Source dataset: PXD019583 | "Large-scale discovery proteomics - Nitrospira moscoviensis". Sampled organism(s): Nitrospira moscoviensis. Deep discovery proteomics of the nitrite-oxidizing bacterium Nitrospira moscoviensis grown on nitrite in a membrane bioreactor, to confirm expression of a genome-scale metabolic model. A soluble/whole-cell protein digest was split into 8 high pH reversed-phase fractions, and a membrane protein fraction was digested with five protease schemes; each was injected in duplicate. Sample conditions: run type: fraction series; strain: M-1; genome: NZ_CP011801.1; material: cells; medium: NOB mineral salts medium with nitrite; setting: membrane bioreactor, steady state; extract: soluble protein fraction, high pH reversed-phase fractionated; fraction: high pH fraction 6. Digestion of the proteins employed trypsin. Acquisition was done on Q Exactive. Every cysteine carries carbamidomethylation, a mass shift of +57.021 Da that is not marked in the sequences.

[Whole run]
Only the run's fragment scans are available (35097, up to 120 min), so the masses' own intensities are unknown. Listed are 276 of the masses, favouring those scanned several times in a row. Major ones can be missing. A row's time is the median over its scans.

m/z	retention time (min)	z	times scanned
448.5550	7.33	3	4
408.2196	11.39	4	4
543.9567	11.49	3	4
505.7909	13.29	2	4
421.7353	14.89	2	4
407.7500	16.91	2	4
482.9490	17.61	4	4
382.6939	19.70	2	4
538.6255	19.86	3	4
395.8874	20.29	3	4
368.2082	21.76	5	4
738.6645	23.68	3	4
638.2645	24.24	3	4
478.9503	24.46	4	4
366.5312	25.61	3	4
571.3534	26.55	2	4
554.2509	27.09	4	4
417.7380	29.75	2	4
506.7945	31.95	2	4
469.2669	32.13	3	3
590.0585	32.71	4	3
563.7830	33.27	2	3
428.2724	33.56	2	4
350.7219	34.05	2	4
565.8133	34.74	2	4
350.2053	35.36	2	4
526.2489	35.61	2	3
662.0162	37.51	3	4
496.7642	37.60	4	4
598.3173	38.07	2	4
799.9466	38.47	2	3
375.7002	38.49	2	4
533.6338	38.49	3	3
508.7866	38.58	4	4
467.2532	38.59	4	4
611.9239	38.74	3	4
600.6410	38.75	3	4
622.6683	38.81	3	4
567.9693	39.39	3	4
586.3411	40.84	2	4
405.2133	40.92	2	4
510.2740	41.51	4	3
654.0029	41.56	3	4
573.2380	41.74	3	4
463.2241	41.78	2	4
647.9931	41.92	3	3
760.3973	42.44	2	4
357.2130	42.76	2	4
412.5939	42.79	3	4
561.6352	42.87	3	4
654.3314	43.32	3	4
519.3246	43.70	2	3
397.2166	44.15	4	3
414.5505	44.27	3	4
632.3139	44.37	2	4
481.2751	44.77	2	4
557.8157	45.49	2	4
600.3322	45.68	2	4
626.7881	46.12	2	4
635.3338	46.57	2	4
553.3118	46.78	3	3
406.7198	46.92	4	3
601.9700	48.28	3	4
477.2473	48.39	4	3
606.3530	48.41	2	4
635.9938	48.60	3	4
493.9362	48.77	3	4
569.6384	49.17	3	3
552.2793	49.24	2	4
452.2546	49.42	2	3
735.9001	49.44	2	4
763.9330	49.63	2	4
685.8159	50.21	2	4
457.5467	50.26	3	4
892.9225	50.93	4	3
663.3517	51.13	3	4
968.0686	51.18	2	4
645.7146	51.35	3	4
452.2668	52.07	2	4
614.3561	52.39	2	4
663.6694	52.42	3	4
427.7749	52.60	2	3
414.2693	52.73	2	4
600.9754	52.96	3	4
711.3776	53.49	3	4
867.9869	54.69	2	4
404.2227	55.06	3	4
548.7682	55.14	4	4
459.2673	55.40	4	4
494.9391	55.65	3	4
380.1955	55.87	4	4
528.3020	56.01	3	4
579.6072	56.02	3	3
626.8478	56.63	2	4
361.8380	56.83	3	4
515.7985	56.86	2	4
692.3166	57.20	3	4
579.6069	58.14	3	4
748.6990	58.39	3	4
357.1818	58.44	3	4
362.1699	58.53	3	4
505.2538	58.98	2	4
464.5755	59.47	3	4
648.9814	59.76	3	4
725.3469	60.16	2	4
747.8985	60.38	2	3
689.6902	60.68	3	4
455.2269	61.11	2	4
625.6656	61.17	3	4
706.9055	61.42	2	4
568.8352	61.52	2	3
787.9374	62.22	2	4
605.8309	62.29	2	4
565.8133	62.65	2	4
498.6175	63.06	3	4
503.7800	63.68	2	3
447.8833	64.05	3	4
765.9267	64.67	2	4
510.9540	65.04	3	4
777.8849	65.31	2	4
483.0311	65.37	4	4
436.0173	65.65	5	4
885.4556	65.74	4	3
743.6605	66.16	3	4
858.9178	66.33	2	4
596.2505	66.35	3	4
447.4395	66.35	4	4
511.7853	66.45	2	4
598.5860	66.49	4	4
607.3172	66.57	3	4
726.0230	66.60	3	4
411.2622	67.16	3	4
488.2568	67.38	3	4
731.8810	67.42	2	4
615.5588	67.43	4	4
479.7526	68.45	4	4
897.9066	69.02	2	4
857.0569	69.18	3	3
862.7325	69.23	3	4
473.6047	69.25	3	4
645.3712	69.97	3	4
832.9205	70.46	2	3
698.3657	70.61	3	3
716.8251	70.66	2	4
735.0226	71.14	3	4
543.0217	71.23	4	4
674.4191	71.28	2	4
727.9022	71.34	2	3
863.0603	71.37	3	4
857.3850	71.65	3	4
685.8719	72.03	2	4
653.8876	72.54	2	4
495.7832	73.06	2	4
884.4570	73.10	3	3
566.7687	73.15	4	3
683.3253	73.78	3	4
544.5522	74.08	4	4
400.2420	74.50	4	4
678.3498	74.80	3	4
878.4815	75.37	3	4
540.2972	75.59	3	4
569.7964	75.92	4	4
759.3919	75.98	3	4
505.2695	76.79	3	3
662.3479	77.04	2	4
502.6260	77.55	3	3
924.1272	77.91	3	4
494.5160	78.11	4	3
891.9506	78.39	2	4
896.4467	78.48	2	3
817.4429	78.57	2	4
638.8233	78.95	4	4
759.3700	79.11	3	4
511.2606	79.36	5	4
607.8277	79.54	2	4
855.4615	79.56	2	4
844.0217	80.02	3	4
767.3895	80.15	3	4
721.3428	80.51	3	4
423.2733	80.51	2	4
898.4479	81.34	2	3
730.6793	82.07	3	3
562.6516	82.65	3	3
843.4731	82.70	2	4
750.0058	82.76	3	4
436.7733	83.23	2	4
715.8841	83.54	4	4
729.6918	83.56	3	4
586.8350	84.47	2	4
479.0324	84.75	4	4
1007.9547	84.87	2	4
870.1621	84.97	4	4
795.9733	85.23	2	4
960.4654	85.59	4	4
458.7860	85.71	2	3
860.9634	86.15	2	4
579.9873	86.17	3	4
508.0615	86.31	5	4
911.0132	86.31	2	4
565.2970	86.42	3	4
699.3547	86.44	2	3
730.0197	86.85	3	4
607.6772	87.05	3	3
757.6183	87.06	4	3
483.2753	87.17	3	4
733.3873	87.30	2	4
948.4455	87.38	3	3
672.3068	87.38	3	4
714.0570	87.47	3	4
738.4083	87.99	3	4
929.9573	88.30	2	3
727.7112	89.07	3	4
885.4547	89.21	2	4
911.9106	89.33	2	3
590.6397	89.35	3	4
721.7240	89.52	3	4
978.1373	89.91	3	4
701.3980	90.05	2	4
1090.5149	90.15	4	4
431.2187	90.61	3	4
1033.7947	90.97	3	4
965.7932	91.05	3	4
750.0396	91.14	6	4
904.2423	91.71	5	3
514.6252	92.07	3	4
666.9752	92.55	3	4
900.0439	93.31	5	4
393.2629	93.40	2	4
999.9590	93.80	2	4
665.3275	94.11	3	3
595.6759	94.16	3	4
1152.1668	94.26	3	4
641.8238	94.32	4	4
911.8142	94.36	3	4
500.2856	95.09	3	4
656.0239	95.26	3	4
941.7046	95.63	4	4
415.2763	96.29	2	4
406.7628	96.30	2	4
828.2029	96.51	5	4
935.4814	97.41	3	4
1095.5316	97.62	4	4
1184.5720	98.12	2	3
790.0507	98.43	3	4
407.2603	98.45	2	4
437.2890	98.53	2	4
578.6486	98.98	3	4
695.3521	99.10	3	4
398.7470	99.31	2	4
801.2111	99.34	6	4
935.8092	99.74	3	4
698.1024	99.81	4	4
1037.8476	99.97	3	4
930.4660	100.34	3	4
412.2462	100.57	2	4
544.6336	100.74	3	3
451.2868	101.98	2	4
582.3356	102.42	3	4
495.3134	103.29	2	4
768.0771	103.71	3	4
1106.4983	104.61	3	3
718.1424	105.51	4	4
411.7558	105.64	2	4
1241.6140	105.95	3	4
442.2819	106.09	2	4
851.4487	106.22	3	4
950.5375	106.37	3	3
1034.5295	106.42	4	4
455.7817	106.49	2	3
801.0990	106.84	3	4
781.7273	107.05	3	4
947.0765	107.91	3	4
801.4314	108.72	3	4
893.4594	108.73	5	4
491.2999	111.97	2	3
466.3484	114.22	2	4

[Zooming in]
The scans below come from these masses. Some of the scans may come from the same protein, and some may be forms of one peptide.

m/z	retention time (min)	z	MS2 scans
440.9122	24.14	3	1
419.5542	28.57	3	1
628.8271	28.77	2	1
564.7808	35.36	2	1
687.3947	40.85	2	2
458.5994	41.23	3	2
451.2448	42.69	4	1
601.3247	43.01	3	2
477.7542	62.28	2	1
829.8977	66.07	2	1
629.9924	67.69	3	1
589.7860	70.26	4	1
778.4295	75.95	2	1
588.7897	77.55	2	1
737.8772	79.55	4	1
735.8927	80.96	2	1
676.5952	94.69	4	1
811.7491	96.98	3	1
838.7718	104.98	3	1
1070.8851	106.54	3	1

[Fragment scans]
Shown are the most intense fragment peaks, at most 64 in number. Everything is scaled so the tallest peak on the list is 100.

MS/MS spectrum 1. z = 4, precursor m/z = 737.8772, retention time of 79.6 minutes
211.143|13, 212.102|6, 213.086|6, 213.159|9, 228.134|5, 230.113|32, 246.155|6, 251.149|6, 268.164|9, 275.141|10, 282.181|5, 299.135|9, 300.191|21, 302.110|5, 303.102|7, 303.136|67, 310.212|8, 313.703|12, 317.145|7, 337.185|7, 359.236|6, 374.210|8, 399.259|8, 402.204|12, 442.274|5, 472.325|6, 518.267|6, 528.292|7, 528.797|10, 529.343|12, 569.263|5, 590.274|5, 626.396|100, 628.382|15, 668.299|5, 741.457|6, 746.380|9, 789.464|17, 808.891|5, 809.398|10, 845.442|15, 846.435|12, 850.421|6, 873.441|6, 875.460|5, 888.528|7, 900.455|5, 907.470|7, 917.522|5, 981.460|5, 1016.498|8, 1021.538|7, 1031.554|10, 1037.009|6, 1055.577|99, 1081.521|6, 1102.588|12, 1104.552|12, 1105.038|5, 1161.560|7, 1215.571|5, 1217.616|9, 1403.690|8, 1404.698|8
What each peak is: y6 = 626.40; b2 = 230.11; internal-SVL = 300.19; y7 = 789.46; y5 = 529.34; y6 2+ = 313.70; y20 2+ = 1104.55; y10 = 1102.59; y9 = 1031.55; y11 = 1217.62; b3-H2O = 299.14; internal-PGL = 268.16; b19 2+ = 1016.50; y12 isotope = 1404.70; internal-SVLV = 399.26; y12 = 1403.69; b3 = 317.15; y2 = 246.16; b2-NH3 = 213.09; b2-H2O = 212.10; b7 = 741.46; y3 = 359.24; y4 = 472.33; internal-SVL-H2O = 282.18; y8 = 917.52; internal-GIG = 228.13
Ranking:
1. TQSVLVLHSDGIGTHWDANQYPGLLAR - 0.99
From: Putative anti-sigma regulatory factor, serine/threonine protein kinase (NITMOv2_2684, A0A0K2GDR4)

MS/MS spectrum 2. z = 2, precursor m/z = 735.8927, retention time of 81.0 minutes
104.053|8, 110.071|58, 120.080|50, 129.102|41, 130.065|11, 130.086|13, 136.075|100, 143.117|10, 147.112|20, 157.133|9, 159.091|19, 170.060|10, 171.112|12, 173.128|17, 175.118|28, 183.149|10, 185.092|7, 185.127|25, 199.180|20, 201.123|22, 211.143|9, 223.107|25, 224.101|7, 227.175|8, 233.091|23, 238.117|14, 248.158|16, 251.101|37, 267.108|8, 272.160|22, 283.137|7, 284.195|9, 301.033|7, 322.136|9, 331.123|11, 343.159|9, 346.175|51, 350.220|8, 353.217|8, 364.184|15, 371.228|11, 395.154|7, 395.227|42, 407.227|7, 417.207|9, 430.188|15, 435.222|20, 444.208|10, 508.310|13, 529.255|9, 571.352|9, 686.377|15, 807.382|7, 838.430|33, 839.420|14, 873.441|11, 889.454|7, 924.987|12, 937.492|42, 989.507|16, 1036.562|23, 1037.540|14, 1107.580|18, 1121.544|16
What each peak is: imm Y = 136.08; b3-H2O = 346.18; imm F = 120.08; y8 = 937.49; y3 = 395.23; y1-H2O = 129.10; b2 = 251.10; y7 = 838.43; internal-LA = 185.13; a2 = 223.11; y9 = 1036.56; b2-H2O = 233.09; internal-SLA = 272.16; internal-SL = 201.12; y1 = 147.11; b4 = 435.22; internal-SL-CO = 173.13; y2 = 248.16; internal-VTND = 430.19; b3 = 364.18; y4 = 508.31; y1-NH3 = 130.09; internal-AV = 171.11; internal-SLAV = 371.23; internal-TND = 331.12; internal-TNDI = 444.21; internal-AV-CO = 143.12; internal-LA-CO = 157.13; b4-H2O = 417.21; internal-NDI = 343.16; internal-LAV = 284.20; a4 = 407.23
Ranking:
1. YSLAVVTNDIFTK - 0.99
From: Urease accessory protein UreG (ureG, A0A0K2G9S2)

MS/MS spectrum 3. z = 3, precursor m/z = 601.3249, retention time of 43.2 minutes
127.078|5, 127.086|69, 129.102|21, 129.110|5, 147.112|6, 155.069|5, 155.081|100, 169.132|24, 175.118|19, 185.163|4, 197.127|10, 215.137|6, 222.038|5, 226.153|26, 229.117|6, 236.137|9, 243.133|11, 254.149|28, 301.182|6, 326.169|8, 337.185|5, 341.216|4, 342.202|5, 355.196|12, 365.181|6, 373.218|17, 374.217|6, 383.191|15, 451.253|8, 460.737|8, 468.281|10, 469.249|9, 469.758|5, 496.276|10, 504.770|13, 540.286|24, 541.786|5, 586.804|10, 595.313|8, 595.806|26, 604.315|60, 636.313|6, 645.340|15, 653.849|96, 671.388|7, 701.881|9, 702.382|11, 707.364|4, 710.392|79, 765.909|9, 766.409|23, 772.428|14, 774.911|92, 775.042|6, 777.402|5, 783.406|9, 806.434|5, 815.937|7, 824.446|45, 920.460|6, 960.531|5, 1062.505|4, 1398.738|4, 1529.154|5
What each peak is: b2 = 155.08; y12 2+ = 653.85; y14 2+ = 774.91; y13 2+ = 710.39; a2 = 127.09; y11 2+ = 604.32; y15 2+ = 824.45; b3 = 254.15; y11-NH3 2+ = 595.81; a3 = 226.15; internal-PV-CO = 169.13; y10 2+ = 540.29; y1 = 175.12; y3 = 373.22; b4 = 383.19; y12-NH3 2+ = 645.34; y9 2+ = 504.77; a4 = 355.20; y13-NH3 2+ isotope = 702.38; internal-EL = 243.13; a5 = 468.28; b5 = 496.28; internal-PV = 197.13; y8 2+ = 469.25; b3-H2O = 236.14; y7-NH3 = 783.41; y13-NH3 2+ = 701.88; y14-H2O 2+ = 765.91; y8-NH3 2+ = 460.74; internal-PVE = 326.17; y6 = 671.39; y15-NH3 2+ = 815.94; internal-EL-CO = 215.14; b4-H2O = 365.18; internal-VE = 229.12; y8-NH3 = 920.46; internal-VEL = 342.20; internal-LVQ = 341.22
Ranking:
1. GPVELVQAAHEAARPTR - 0.99
From: Putative anti-sigma regulatory factor, serine/threonine protein kinase (NITMOv2_2684, A0A0K2GDR4)

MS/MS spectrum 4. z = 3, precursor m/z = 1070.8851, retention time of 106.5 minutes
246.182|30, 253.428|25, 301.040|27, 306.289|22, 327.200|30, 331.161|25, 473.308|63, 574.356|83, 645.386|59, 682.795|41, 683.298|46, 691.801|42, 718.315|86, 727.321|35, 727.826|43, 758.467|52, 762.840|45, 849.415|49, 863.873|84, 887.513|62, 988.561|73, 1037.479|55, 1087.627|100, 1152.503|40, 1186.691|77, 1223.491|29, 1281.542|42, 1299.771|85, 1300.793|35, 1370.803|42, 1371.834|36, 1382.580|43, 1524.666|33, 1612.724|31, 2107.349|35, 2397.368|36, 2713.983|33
What each peak is: y10 = 1087.63; b15-H2O 2+ = 718.32; y12 = 1299.77; b18 2+ = 863.87; y5 = 574.36; y11 = 1186.69; y9 = 988.56; y4 = 473.31; y8 = 887.51; y6 = 645.39; b11 = 1037.48; y7 = 758.47; b9 = 849.42; b14-NH3 2+ = 683.30; b16 2+ = 762.84; b14 = 1382.58; b15 2+ isotope = 727.83; b13 = 1281.54; y13 = 1370.80; b14 2+ = 691.80; b14-H2O 2+ = 682.80; b12 = 1152.50; b15 2+ = 727.32; b16 = 1524.67; y2 = 246.18; internal-NLV = 327.20; internal-TAAS = 331.16
Ranking:
1. AAANLAHEAGMDETAASDLALVVTELATNLVK isolated at M+1 - 0.98
From: Putative anti-sigma regulatory factor, serine/threonine protein kinase (NITMOv2_2684, A0A0K2GDR4)

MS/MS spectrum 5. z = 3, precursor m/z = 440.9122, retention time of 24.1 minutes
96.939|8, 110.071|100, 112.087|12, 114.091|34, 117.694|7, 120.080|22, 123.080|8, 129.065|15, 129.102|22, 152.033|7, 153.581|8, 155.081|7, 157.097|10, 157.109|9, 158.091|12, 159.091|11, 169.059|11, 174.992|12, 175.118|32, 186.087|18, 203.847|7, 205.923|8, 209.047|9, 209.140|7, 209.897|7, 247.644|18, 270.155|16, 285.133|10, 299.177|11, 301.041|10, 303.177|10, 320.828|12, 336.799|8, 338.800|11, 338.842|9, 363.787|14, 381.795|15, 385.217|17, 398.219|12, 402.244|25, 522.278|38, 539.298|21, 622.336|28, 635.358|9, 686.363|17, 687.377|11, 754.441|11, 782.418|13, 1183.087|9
What each peak is: imm H = 110.07; b4 = 522.28; y1 = 175.12; y3 = 402.24; imm F = 120.08; y4 = 539.30; y5 = 686.36; b3 = 385.22; y4 2+ = 270.16; b6 = 782.42; imm R-NH3 = 112.09; y1-NH3 = 158.09; internal-HIF = 398.22; internal-FH = 285.13; y2 = 303.18; b5 = 635.36; y1-H2O = 157.11
Ranking:
1. LRDHIFHVQR - 0.99
From: Pup--protein ligase (NITMOv2_0805, A0A0K2G8H4)

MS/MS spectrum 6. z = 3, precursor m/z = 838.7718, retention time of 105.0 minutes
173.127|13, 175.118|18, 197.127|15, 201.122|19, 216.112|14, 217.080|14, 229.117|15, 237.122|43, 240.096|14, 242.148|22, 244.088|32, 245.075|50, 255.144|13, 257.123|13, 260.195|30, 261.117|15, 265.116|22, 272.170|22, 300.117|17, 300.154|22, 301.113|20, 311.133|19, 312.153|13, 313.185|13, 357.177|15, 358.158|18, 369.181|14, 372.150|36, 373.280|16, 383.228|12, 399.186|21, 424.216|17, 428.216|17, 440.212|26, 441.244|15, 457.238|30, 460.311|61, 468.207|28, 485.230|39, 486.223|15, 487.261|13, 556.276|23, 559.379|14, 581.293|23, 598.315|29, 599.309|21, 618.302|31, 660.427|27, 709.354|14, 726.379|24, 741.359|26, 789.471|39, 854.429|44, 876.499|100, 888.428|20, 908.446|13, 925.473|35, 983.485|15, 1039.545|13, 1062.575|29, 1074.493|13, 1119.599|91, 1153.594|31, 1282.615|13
What each peak is: y8 = 876.50; y10 = 1119.60; y4 = 460.31; internal-DE = 245.08; b8 = 854.43; b5 = 485.23; y7 = 789.47; b4 = 372.15; b9 = 925.47; b11 = 1153.59; y2 = 260.20; a5 = 457.24; y9 = 1062.58; b6 = 598.32; b5-NH3 = 468.21; y6 = 660.43; b7 = 726.38; b6-NH3 = 581.29; internal-QI = 242.15; internal-AID = 300.15; internal-GDQ = 301.11; internal-TV = 201.12; internal-IDE = 358.16; internal-QAID = 428.22; y3 = 373.28; internal-LQQA = 441.24; internal-ID = 229.12; internal-DQI = 357.18; y5 = 559.38; internal-SE = 217.08; b7-NH3 = 709.35; b9-NH3 = 908.45; b12 = 1282.62; internal-QQ = 257.12; internal-QAI = 313.19; internal-TV-CO = 173.13
Ranking:
1. AGDQILQQAIDELGWSETVSLIK - 0.99
From: Pup--protein ligase (NITMOv2_0805, A0A0K2G8H4)

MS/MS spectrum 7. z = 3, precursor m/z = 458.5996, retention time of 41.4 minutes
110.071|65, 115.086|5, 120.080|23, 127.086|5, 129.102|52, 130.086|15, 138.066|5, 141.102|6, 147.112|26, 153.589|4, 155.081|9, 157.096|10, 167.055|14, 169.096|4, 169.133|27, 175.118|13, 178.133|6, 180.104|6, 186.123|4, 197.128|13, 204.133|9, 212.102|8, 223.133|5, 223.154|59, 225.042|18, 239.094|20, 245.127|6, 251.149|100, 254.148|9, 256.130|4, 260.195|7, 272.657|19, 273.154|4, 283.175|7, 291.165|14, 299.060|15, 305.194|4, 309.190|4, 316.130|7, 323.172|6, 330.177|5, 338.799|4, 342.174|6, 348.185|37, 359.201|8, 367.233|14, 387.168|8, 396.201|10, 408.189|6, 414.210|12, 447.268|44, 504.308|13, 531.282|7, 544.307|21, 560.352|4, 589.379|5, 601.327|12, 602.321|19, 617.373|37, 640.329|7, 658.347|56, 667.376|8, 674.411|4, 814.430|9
What each peak is: b2 = 251.15; imm H = 110.07; a2 = 223.15; y8 = 658.35; y1-H2O = 129.10; b4 = 447.27; b6 = 617.37; y4 = 348.19; internal-PV-CO = 169.13; y1 = 147.11; y6 = 544.31; y6 2+ = 272.66; y1-NH3 = 130.09; internal-PVIG = 367.23; y3 = 291.17; internal-PV = 197.13; y7 = 601.33; internal-GV = 157.10; internal-GP = 155.08; y10 = 814.43; internal-GPV = 254.15; y2 = 204.13; internal-GGP = 212.10; a6 = 589.38; internal-GP-CO = 127.09; y4-H2O = 330.18; y3-H2O = 273.15; y2-H2O = 186.12; b5 = 560.35; b6 2+ = 309.19
Ranking:
1. HIPVIGVGGPVGSGK - 0.99
From: Urease accessory protein UreG (ureG, A0A0K2G9S2)

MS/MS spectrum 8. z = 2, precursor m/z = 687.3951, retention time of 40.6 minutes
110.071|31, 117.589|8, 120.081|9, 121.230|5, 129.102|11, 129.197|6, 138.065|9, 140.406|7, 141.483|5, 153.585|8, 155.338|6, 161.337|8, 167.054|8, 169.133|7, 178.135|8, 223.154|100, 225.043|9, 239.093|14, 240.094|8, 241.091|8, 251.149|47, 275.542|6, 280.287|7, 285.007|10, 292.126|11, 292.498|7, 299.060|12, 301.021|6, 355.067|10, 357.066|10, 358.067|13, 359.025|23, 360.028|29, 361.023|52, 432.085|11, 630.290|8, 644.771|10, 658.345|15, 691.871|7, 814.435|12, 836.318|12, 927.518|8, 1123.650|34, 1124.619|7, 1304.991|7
Same neutral mass as scan 7, at another charge. Recurring here: that scan's b2, y8 and y10.
What each peak is: a2 = 223.15; b2 = 251.15; y13 = 1123.65; imm H = 110.07; y8 = 658.35; y10 = 814.44; y1-H2O = 129.10; y11 = 927.52
Ranking:
1. HIPVIGVGGPVGSGK - 0.90
From: Urease accessory protein UreG (ureG, A0A0K2G9S2)

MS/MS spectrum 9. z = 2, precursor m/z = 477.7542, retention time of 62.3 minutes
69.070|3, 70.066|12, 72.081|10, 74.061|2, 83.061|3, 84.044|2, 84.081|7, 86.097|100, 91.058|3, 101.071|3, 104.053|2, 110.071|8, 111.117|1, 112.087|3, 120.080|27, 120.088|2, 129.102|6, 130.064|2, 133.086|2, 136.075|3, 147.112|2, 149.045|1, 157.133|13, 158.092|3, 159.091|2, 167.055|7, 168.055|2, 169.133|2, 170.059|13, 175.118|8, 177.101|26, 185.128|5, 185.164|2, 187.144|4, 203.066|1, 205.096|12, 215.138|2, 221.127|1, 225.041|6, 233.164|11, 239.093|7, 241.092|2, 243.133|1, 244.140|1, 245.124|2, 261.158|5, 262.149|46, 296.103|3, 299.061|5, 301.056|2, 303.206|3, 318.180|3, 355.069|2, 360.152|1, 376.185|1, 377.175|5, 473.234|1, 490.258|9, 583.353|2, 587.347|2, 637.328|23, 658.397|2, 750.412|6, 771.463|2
What each peak is: imm L/I = 86.10; y2 = 262.15; imm F = 120.08; a2 = 177.10; y5 = 637.33; b2 = 205.10; internal-FI-CO = 233.16; y4 = 490.26; y1 = 175.12; y6 = 750.41; y3 = 377.18; internal-FI = 261.16; b3 = 318.18; y1-NH3 = 158.09; imm R-NH3 = 112.09; y2-NH3 = 245.12; y2-H2O = 244.14; internal-FID = 376.19; y4-NH3 = 473.23; y3-NH3 = 360.15; internal-DS = 203.07
Ranking:
1. GFIFIDSR - 0.99
From: Lipoprotein (NITMOv2_0600, A0A0K2G7T7)

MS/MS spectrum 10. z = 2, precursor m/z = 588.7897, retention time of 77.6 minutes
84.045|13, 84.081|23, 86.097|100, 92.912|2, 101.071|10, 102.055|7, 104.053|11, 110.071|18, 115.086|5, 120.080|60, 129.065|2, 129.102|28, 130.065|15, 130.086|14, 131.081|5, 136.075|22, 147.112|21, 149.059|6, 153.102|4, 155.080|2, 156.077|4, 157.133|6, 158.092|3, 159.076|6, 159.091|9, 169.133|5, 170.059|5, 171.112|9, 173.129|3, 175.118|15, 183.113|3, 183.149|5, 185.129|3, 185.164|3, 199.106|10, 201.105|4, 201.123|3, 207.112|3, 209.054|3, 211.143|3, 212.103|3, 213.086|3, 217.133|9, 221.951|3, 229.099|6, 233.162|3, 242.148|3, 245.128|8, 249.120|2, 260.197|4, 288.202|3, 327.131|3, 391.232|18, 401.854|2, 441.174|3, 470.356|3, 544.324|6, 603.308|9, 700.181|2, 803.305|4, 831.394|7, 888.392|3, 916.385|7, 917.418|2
What each peak is: imm F = 120.08; y1-H2O = 129.10; imm K-NH3 = 84.08; y1 = 147.11; y3 = 391.23; y1-NH3 = 130.09; imm M = 104.05; b2 = 199.11; a2 = 171.11; y5 = 603.31; y7 = 831.39; internal-PMPD = 441.17
Ranking:
1. TPFPMPDPFK - 0.99
From: Pup--protein ligase (NITMOv2_0805, A0A0K2G8H4)

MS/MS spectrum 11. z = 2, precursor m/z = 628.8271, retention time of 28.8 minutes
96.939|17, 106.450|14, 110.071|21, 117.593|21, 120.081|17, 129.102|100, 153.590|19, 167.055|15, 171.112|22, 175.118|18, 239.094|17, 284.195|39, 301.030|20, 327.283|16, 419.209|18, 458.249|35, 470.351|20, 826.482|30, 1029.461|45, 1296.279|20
What each peak is: y3 = 458.25; imm H = 110.07; y1 = 175.12; imm F = 120.08
Ranking:
1. KVSEFAHPWR - 0.60
From: Putative anti-sigma regulatory factor, serine/threonine protein kinase (NITMOv2_2684, A0A0K2GDR4), if the peptide is right

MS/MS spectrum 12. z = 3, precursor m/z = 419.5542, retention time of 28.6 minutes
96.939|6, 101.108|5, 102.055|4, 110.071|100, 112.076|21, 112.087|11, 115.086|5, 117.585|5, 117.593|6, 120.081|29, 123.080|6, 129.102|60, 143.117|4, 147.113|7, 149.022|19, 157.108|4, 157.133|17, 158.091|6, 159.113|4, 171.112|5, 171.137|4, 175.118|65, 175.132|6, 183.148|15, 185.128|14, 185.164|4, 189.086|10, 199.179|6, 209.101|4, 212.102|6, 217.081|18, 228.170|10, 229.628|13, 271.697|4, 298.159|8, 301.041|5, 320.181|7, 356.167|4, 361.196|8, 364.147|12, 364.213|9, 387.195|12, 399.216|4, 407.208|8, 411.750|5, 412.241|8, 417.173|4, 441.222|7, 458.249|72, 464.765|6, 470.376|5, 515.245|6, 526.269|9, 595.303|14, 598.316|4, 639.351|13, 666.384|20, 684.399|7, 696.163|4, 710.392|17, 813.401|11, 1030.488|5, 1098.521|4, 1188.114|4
What each peak is: imm H = 110.07; y3 = 458.25; y1 = 175.12; imm F = 120.08; internal-SE = 217.08; y4 = 595.30; y3 2+ = 229.63; internal-SEF = 364.15; imm R-NH3 = 112.09; b2 = 228.17; internal-SE-CO = 189.09; y6 2+ = 407.21; y4 2+ = 298.16; y2 = 361.20; y3-NH3 = 441.22; y8 2+ = 515.25; y1-NH3 = 158.09; a1 = 101.11; imm E = 102.06; internal-AH = 209.10; y1-H2O = 157.11; internal-FAH = 356.17
Ranking:
1. KVSEFAHPWR - 0.99
From: Putative anti-sigma regulatory factor, serine/threonine protein kinase (NITMOv2_2684, A0A0K2GDR4)

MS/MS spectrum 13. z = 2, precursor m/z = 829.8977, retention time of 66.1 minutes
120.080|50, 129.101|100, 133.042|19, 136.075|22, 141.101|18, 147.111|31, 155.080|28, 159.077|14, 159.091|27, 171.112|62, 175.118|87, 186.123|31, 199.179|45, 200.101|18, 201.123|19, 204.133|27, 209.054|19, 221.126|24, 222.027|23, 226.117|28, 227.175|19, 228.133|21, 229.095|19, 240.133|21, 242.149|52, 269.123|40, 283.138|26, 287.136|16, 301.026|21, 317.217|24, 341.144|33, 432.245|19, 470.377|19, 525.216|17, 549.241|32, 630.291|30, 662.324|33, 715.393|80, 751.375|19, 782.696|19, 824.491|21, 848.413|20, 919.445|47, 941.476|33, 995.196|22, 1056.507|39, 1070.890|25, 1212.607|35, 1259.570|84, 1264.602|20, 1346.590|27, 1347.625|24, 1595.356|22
What each peak is: y1 = 175.12; y10 = 1259.57; b2 = 171.11; b3 = 242.15; y7 = 919.45; internal-PQD = 341.14; y5 = 662.32; y4 = 549.24; y10 2+ = 630.29; y11 = 1346.59; imm W = 159.09; y6 = 848.41; internal-GAA = 200.10
Ranking:
1. IGAASPQDAWIQMDR - 0.99
From: Pup--protein ligase (NITMOv2_0805, A0A0K2G8H4)

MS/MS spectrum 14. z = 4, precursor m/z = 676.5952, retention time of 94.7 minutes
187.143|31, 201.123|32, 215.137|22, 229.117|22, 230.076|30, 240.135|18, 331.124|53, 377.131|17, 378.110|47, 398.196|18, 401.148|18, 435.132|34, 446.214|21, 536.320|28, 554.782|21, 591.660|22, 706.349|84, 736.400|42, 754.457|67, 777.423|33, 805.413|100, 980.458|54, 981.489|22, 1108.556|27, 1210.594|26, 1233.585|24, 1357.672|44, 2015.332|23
What each peak is: b7 = 805.41; b6 = 706.35; y8 = 980.46; internal-TND = 331.12; y6 = 736.40; a7 = 777.42; y4 = 536.32; y9 = 1108.56; y9 2+ = 554.78
Ranking:
1. DRYSLAVVTNDIFTKEDAEFLTR - 0.90
From: Urease accessory protein UreG (ureG, A0A0K2G9S2)

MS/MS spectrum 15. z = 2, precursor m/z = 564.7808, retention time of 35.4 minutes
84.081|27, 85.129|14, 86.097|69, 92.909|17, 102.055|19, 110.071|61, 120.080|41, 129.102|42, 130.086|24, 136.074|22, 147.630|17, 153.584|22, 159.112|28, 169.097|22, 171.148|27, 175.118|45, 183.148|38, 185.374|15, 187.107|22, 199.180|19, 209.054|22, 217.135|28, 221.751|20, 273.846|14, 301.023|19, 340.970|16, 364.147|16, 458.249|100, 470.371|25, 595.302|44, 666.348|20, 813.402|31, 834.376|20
Compared with scan 12, this peptide measures about 128.09 Da lighter. Shared peaks include scan 12's y1, y3 and y4.
What each peak is: y3 = 458.25; imm H = 110.07; y1 = 175.12; y4 = 595.30; imm F = 120.08; y6 = 813.40; a2 = 159.11; b2-H2O = 169.10; b2 = 187.11; y5 = 666.35; imm E = 102.06; internal-SEF = 364.15
Ranking:
1. VSEFAHPWR - 0.99
From: Putative anti-sigma regulatory factor, serine/threonine protein kinase (NITMOv2_2684, A0A0K2GDR4)

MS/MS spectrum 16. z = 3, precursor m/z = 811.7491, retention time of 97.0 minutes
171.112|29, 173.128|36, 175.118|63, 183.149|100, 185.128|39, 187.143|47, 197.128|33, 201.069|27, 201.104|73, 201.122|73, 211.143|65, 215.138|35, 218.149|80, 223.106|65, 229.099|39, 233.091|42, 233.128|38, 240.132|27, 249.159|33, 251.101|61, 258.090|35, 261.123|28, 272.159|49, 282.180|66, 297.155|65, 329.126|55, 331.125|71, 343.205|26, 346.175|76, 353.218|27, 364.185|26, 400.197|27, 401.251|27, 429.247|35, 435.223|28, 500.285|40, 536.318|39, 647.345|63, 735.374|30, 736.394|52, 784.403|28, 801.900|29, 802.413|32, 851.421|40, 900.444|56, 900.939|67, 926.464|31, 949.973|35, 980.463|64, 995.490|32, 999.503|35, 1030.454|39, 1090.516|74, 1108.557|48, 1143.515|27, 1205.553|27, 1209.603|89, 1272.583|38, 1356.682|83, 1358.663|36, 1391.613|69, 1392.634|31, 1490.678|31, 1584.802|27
What each peak is: y10 = 1209.60; y11 = 1356.68; b3-H2O = 346.18; internal-TND = 331.13; y15 2+ isotope = 900.94; a2 = 223.11; y8 = 980.46; y1 = 175.12; y5-H2O = 647.35; b2 = 251.10; y15 2+ = 900.44; y6 = 736.39; internal-SLA = 272.16; y9 = 1108.56; b2-H2O = 233.09; y7 = 851.42; y4 = 536.32; y16 2+ = 949.97; y17 2+ = 999.50; y12 2+ = 735.37; b4 = 435.22; b3 = 364.19
Ranking:
1. YSLAVVTNDIFTKEDAEFLTR isolated at M+1 - 0.99
From: Urease accessory protein UreG (ureG, A0A0K2G9S2)

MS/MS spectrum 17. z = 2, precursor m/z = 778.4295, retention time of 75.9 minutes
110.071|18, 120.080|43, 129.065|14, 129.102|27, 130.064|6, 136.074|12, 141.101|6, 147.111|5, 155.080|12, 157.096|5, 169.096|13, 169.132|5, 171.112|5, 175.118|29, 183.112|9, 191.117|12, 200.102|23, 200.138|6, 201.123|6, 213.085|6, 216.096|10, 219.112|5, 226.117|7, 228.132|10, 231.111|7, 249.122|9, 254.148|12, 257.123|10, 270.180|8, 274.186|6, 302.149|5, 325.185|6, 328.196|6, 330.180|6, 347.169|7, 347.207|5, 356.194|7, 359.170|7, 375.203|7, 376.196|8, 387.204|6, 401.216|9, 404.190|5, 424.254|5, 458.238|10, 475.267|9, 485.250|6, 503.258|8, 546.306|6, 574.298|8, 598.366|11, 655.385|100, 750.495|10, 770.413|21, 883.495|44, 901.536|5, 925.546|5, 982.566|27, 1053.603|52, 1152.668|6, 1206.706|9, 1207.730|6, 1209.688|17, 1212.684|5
What each peak is: y7 = 655.39; y11 = 1053.60; y9 = 883.50; imm F = 120.08; y1 = 175.12; internal-GV-CO = 129.10; y10 = 982.57; b3 = 200.10; y8 = 770.41; y13 = 1209.69; b2 = 129.07; internal-PA = 169.10; internal-GP = 155.08; internal-AF-CO = 191.12; y6 = 598.37; internal-GVA = 228.13; a6 = 475.27; b6 = 503.26; internal-VAV = 270.18; a5 = 376.20; b7 = 574.30; internal-GPA = 226.12; b4 = 347.17; internal-AFGV = 375.20; internal-PAGV = 325.19; b6-H2O = 485.25; internal-PA-CO = 141.10; y12 = 1152.67; y2 = 274.19; internal-GV = 157.10; internal-PAGVV = 424.25; internal-AF = 219.11; b5 = 404.19; internal-VA = 171.11
Ranking:
1. GAAFGVAVLDGPAGVVR - 0.99
From: Putative anti-sigma regulatory factor, serine/threonine protein kinase (NITMOv2_2684, A0A0K2GDR4)

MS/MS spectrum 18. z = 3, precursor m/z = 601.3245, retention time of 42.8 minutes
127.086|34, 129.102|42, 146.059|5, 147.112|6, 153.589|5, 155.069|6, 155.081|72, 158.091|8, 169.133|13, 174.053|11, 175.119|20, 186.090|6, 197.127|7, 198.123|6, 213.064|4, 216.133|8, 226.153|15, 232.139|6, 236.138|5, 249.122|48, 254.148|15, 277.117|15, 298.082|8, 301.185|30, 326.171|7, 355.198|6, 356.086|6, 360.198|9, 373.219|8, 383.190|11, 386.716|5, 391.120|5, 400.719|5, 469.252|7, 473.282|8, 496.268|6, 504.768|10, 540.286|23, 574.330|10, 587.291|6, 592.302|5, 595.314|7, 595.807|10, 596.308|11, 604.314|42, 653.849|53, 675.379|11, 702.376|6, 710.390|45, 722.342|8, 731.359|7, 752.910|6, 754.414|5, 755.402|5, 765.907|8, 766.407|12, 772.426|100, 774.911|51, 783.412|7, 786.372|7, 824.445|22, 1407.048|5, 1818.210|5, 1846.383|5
The same precursor as scan 3 and at about the same time. Recurring here: scan 3's y8 2+, y9 2+, y10 2+, y11 2+, y12 2+, y13 2+, y14 2+ and y15 2+.
What each peak is: b2 = 155.08; y12 2+ = 653.85; y14 2+ = 774.91; y13 2+ = 710.39; y11 2+ = 604.31; a2 = 127.09; y10 2+ = 540.29; y15 2+ = 824.45; y1 = 175.12; b3 = 254.15; a3 = 226.15; internal-PV-CO = 169.13; y14-H2O 2+ isotope = 766.41; b4 = 383.19; y11-NH3 2+ isotope = 596.31; y9 2+ = 504.77; y11-NH3 2+ = 595.81; y1-NH3 = 158.09; y3 = 373.22; y14-H2O 2+ = 765.91; y8 2+ = 469.25; prec-H2O 3+ = 595.31; internal-PV = 197.13; y7-NH3 = 783.41; internal-PVE = 326.17; a4 = 355.20; y7 2+ = 400.72; b3-H2O = 236.14
Ranking:
1. GPVELVQAAHEAARPTR - 0.99
From: Putative anti-sigma regulatory factor, serine/threonine protein kinase (NITMOv2_2684, A0A0K2GDR4)

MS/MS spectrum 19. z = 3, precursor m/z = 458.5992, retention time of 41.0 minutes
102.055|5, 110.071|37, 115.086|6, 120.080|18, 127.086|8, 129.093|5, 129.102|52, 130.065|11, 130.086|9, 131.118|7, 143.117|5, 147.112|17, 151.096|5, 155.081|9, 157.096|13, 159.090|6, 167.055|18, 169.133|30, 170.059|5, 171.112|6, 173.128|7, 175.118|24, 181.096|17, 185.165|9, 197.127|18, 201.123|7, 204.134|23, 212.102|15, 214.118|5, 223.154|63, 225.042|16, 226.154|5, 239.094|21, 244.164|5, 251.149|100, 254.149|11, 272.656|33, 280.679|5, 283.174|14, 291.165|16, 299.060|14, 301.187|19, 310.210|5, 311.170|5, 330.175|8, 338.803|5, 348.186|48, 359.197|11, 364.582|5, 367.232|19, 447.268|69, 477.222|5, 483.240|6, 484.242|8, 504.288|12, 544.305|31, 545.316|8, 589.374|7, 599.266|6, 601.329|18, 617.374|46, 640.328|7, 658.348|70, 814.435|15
The same neutral mass as scan 8, at another charge and at about the same time. Recurring here: scan 8's b2, y8 and y10.
What each peak is: b2 = 251.15; y8 = 658.35; b4 = 447.27; a2 = 223.15; y1-H2O = 129.10; y4 = 348.19; b6 = 617.37; imm H = 110.07; y6 2+ = 272.66; y6 = 544.31; internal-PV-CO = 169.13; y2 = 204.13; internal-PVIG = 367.23; y7 = 601.33; internal-PV = 197.13; y1 = 147.11; y3 = 291.17; y10 = 814.44; internal-GGP = 212.10; internal-GV = 157.10; internal-GPV = 254.15; y1-NH3 = 130.09; internal-GP = 155.08; internal-GP-CO = 127.09; y4-H2O = 330.18; internal-IG = 171.11; b5 2+ = 280.68; internal-VGGP = 311.17; internal-IPV = 310.21; internal-IG-CO = 143.12; internal-GVG = 214.12
Ranking:
1. HIPVIGVGGPVGSGK - 0.99
From: Urease accessory protein UreG (ureG, A0A0K2G9S2)

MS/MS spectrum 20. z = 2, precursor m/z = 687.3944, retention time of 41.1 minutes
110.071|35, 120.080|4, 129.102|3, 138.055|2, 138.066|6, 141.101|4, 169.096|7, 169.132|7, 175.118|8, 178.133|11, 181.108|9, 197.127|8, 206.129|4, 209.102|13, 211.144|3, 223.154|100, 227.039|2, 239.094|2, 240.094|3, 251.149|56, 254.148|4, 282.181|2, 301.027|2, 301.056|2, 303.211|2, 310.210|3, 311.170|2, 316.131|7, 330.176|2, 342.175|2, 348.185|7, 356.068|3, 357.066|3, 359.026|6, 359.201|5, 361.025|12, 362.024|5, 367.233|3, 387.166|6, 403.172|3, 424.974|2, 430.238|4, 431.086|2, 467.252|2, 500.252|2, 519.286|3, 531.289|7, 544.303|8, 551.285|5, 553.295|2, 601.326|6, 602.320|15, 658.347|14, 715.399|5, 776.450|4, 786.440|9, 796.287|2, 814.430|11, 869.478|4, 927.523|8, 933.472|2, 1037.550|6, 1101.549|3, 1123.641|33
Same precursor as scan 8 and at about the same time. Shared peaks include that scan's b2, y8, y10 and y13.
What each peak is: a2 = 223.15; b2 = 251.15; imm H = 110.07; y13 = 1123.64; y8 = 658.35; y10 = 814.43; b10 = 927.52; y6 = 544.30; internal-PV = 197.13; internal-PV-CO = 169.13; y4 = 348.19; y7 = 601.33; internal-GPV = 254.15; y1-H2O = 129.10; internal-PVIG = 367.23; internal-IPV = 310.21; internal-IP = 211.14; y4-H2O = 330.18; internal-VGGP = 311.17
Ranking:
1. HIPVIGVGGPVGSGK - 0.99
From: Urease accessory protein UreG (ureG, A0A0K2G9S2)
Further peaks fit a co-eluting peptide: ASLPAM[+15.9949]AIATAPSR [z=2] - y1 = 175.12; y3 = 359.20; y4 = 430.24; y6 = 602.32; y7 = 715.40; y8 = 786.44; y9 = 933.47

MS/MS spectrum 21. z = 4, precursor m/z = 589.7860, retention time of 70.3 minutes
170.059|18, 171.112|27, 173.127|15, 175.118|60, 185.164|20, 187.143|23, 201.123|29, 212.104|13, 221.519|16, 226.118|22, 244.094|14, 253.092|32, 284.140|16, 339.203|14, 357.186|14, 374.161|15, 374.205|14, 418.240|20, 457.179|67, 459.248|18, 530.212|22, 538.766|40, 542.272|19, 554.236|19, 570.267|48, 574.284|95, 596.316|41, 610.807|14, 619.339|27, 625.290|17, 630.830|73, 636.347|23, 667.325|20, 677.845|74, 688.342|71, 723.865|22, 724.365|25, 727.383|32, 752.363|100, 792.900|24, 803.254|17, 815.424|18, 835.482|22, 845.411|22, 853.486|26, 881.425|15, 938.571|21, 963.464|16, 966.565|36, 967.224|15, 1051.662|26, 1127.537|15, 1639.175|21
What each peak is: y14 2+ = 752.36; y10 2+ = 574.28; y11 2+ = 630.83; y12 2+ = 688.34; b4 = 457.18; y1 = 175.12; b5 = 570.27; y9 2+ = 538.77; internal-HD = 253.09; y5 = 619.34; y13 2+ isotope = 724.37; y13 2+ = 723.87; y15 2+ = 845.41; b6 = 667.33; a5 = 542.27; internal-PW = 284.14; b9-H2O = 963.46; internal-GAD = 244.09
Ranking:
1. GFHDIPWGADLAGREDLETTR - 0.99
From: Lipoprotein (NITMOv2_0600, A0A0K2G7T7)

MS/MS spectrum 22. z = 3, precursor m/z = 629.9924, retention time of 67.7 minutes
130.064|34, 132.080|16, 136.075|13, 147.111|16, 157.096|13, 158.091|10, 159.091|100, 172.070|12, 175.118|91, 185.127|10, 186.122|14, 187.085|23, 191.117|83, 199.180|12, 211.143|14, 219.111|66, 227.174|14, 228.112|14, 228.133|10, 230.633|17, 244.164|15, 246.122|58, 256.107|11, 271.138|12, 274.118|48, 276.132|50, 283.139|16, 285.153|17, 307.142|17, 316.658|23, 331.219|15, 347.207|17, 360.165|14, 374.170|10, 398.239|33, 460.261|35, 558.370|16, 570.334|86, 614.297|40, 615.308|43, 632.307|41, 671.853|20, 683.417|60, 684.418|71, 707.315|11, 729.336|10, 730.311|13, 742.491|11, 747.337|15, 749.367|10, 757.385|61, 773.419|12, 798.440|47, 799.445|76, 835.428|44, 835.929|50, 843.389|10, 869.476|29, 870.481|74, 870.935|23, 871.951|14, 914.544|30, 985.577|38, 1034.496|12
What each peak is: y1 = 175.12; a2 = 191.12; b2 = 219.11; y14 2+ = 757.39; y16 2+ isotope = 835.93; b3 = 276.13; y16 2+ = 835.43; y11 2+ = 615.31; y5 = 632.31; y5-H2O = 614.30; y3 = 460.26; y5 2+ = 316.66; y12 2+ = 671.85; internal-GNI = 285.15; y3 2+ = 230.63; y2 = 331.22; y6 = 747.34; y6-NH3 = 730.31; internal-VGN = 271.14; y7-NH3 = 843.39; internal-AGV = 228.13; y1-NH3 = 158.09; y6 2+ = 374.17
Ranking:
1. FAGVGNIAAQVLN[+0.9840]GDERR - 0.99
From: Putative anti-sigma regulatory factor, serine/threonine protein kinase (NITMOv2_2684, A0A0K2GDR4)

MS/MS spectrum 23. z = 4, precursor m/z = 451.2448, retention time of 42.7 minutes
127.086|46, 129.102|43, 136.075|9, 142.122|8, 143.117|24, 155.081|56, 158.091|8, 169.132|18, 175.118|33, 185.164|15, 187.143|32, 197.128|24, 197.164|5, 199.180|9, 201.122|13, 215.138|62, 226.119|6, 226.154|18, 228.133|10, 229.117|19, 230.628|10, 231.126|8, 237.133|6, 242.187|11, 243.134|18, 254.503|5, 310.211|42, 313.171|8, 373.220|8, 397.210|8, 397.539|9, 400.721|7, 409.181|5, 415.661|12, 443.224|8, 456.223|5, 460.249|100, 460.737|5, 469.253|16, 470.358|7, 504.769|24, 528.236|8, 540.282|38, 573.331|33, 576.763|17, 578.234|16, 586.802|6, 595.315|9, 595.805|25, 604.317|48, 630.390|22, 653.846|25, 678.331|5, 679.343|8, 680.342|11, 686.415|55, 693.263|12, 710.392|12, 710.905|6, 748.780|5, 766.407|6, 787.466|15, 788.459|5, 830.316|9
The same neutral mass as scan 18, at another charge and at about the same time. The peaks in common include that scan's y3, y7 2+, y8 2+, y9 2+, y10 2+, y11 2+, y12 2+ and y13 2+.
What each peak is: y8-H2O 2+ = 460.25; internal-EL-CO = 215.14; b2 = 155.08; y11 2+ = 604.32; a2 = 127.09; y10 2+ = 540.28; y1 = 175.12; y12 2+ = 653.85; y11-NH3 2+ = 595.81; internal-PV = 197.13; y9 2+ = 504.77; internal-VE = 229.12; a3 = 226.15; internal-PV-CO = 169.13; internal-EL = 243.13; y8 2+ = 469.25; internal-VE-CO = 201.12; y13 2+ = 710.39; internal-VQ = 228.13; y11-H2O 2+ = 595.32; y8 3+ = 313.17; y1-NH3 = 158.09; y3 = 373.22; y7 2+ = 400.72; y14-NH3 2+ = 766.41; y8-NH3 2+ = 460.74; internal-AAHE = 409.18
Ranking:
1. GPVELVQAAHEAARPTR - 0.99
From: Putative anti-sigma regulatory factor, serine/threonine protein kinase (NITMOv2_2684, A0A0K2GDR4)

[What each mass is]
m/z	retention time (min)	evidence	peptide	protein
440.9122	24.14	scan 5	LRDHIFHVQR	Pup--protein ligase (A0A0K2G8H4)
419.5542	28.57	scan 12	KVSEFAHPWR	Putative anti-sigma regulatory factor, serine/threonine protein kinase (A0A0K2GDR4)
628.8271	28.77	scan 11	KVSEFAHPWR (uncertain)	Putative anti-sigma regulatory factor, serine/threonine protein kinase (A0A0K2GDR4), if the peptide is right
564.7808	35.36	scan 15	VSEFAHPWR	Putative anti-sigma regulatory factor, serine/threonine protein kinase (A0A0K2GDR4)
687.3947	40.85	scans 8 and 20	HIPVIGVGGPVGSGK	ureG
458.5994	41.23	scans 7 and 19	HIPVIGVGGPVGSGK	ureG
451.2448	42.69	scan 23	GPVELVQAAHEAARPTR	Putative anti-sigma regulatory factor, serine/threonine protein kinase (A0A0K2GDR4)
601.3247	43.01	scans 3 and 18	GPVELVQAAHEAARPTR	Putative anti-sigma regulatory factor, serine/threonine protein kinase (A0A0K2GDR4)
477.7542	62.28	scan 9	GFIFIDSR	Lipoprotein (A0A0K2G7T7)
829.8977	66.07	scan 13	IGAASPQDAWIQMDR	Pup--protein ligase (A0A0K2G8H4)
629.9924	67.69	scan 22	FAGVGNIAAQVLN[+0.9840]GDERR	Putative anti-sigma regulatory factor, serine/threonine protein kinase (A0A0K2GDR4)
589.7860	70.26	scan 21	GFHDIPWGADLAGREDLETTR	Lipoprotein (A0A0K2G7T7)
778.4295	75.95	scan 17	GAAFGVAVLDGPAGVVR	Putative anti-sigma regulatory factor, serine/threonine protein kinase (A0A0K2GDR4)
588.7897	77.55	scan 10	TPFPMPDPFK	Pup--protein ligase (A0A0K2G8H4)
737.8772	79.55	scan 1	TQSVLVLHSDGIGTHWDANQYPGLLAR	Putative anti-sigma regulatory factor, serine/threonine protein kinase (A0A0K2GDR4)
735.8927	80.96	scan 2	YSLAVVTNDIFTK	ureG
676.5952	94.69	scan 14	DRYSLAVVTNDIFTKEDAEFLTR	ureG
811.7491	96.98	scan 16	YSLAVVTNDIFTKEDAEFLTR isolated at M+1	ureG
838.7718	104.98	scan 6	AGDQILQQAIDELGWSETVSLIK	Pup--protein ligase (A0A0K2G8H4)
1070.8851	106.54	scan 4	AAANLAHEAGMDETAASDLALVVTELATNLVK isolated at M+1	Putative anti-sigma regulatory factor, serine/threonine protein kinase (A0A0K2GDR4)

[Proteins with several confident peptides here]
- Scans 1, 3, 4, 12, 15, 17, 18, 22 and 23: 7 peptides of Putative anti-sigma regulatory factor, serine/threonine protein kinase (NITMOv2_2684, A0A0K2GDR4). These scans cover residues 20-51, 203-254 and 269-305 of its 334 residues. Scan 11 may belong here too.
- Scans 2, 7, 8, 14, 16, 19 and 20: 4 peptides of Urease accessory protein UreG (ureG, A0A0K2G9S2). These scans cover residues 21-35 and 48-70 of its 223 residues.
- Scans 5, 6, 10 and 13: 4 peptides of Pup--protein ligase (NITMOv2_0805, A0A0K2G8H4). These scans cover residues 36-45, 98-120, 169-183 and 476-485 of its 498 residues.
- Scans 9 and 21: 2 peptides of Lipoprotein (NITMOv2_0600, A0A0K2G7T7). These scans cover residues 36-56 and 152-159 of its 174 residues.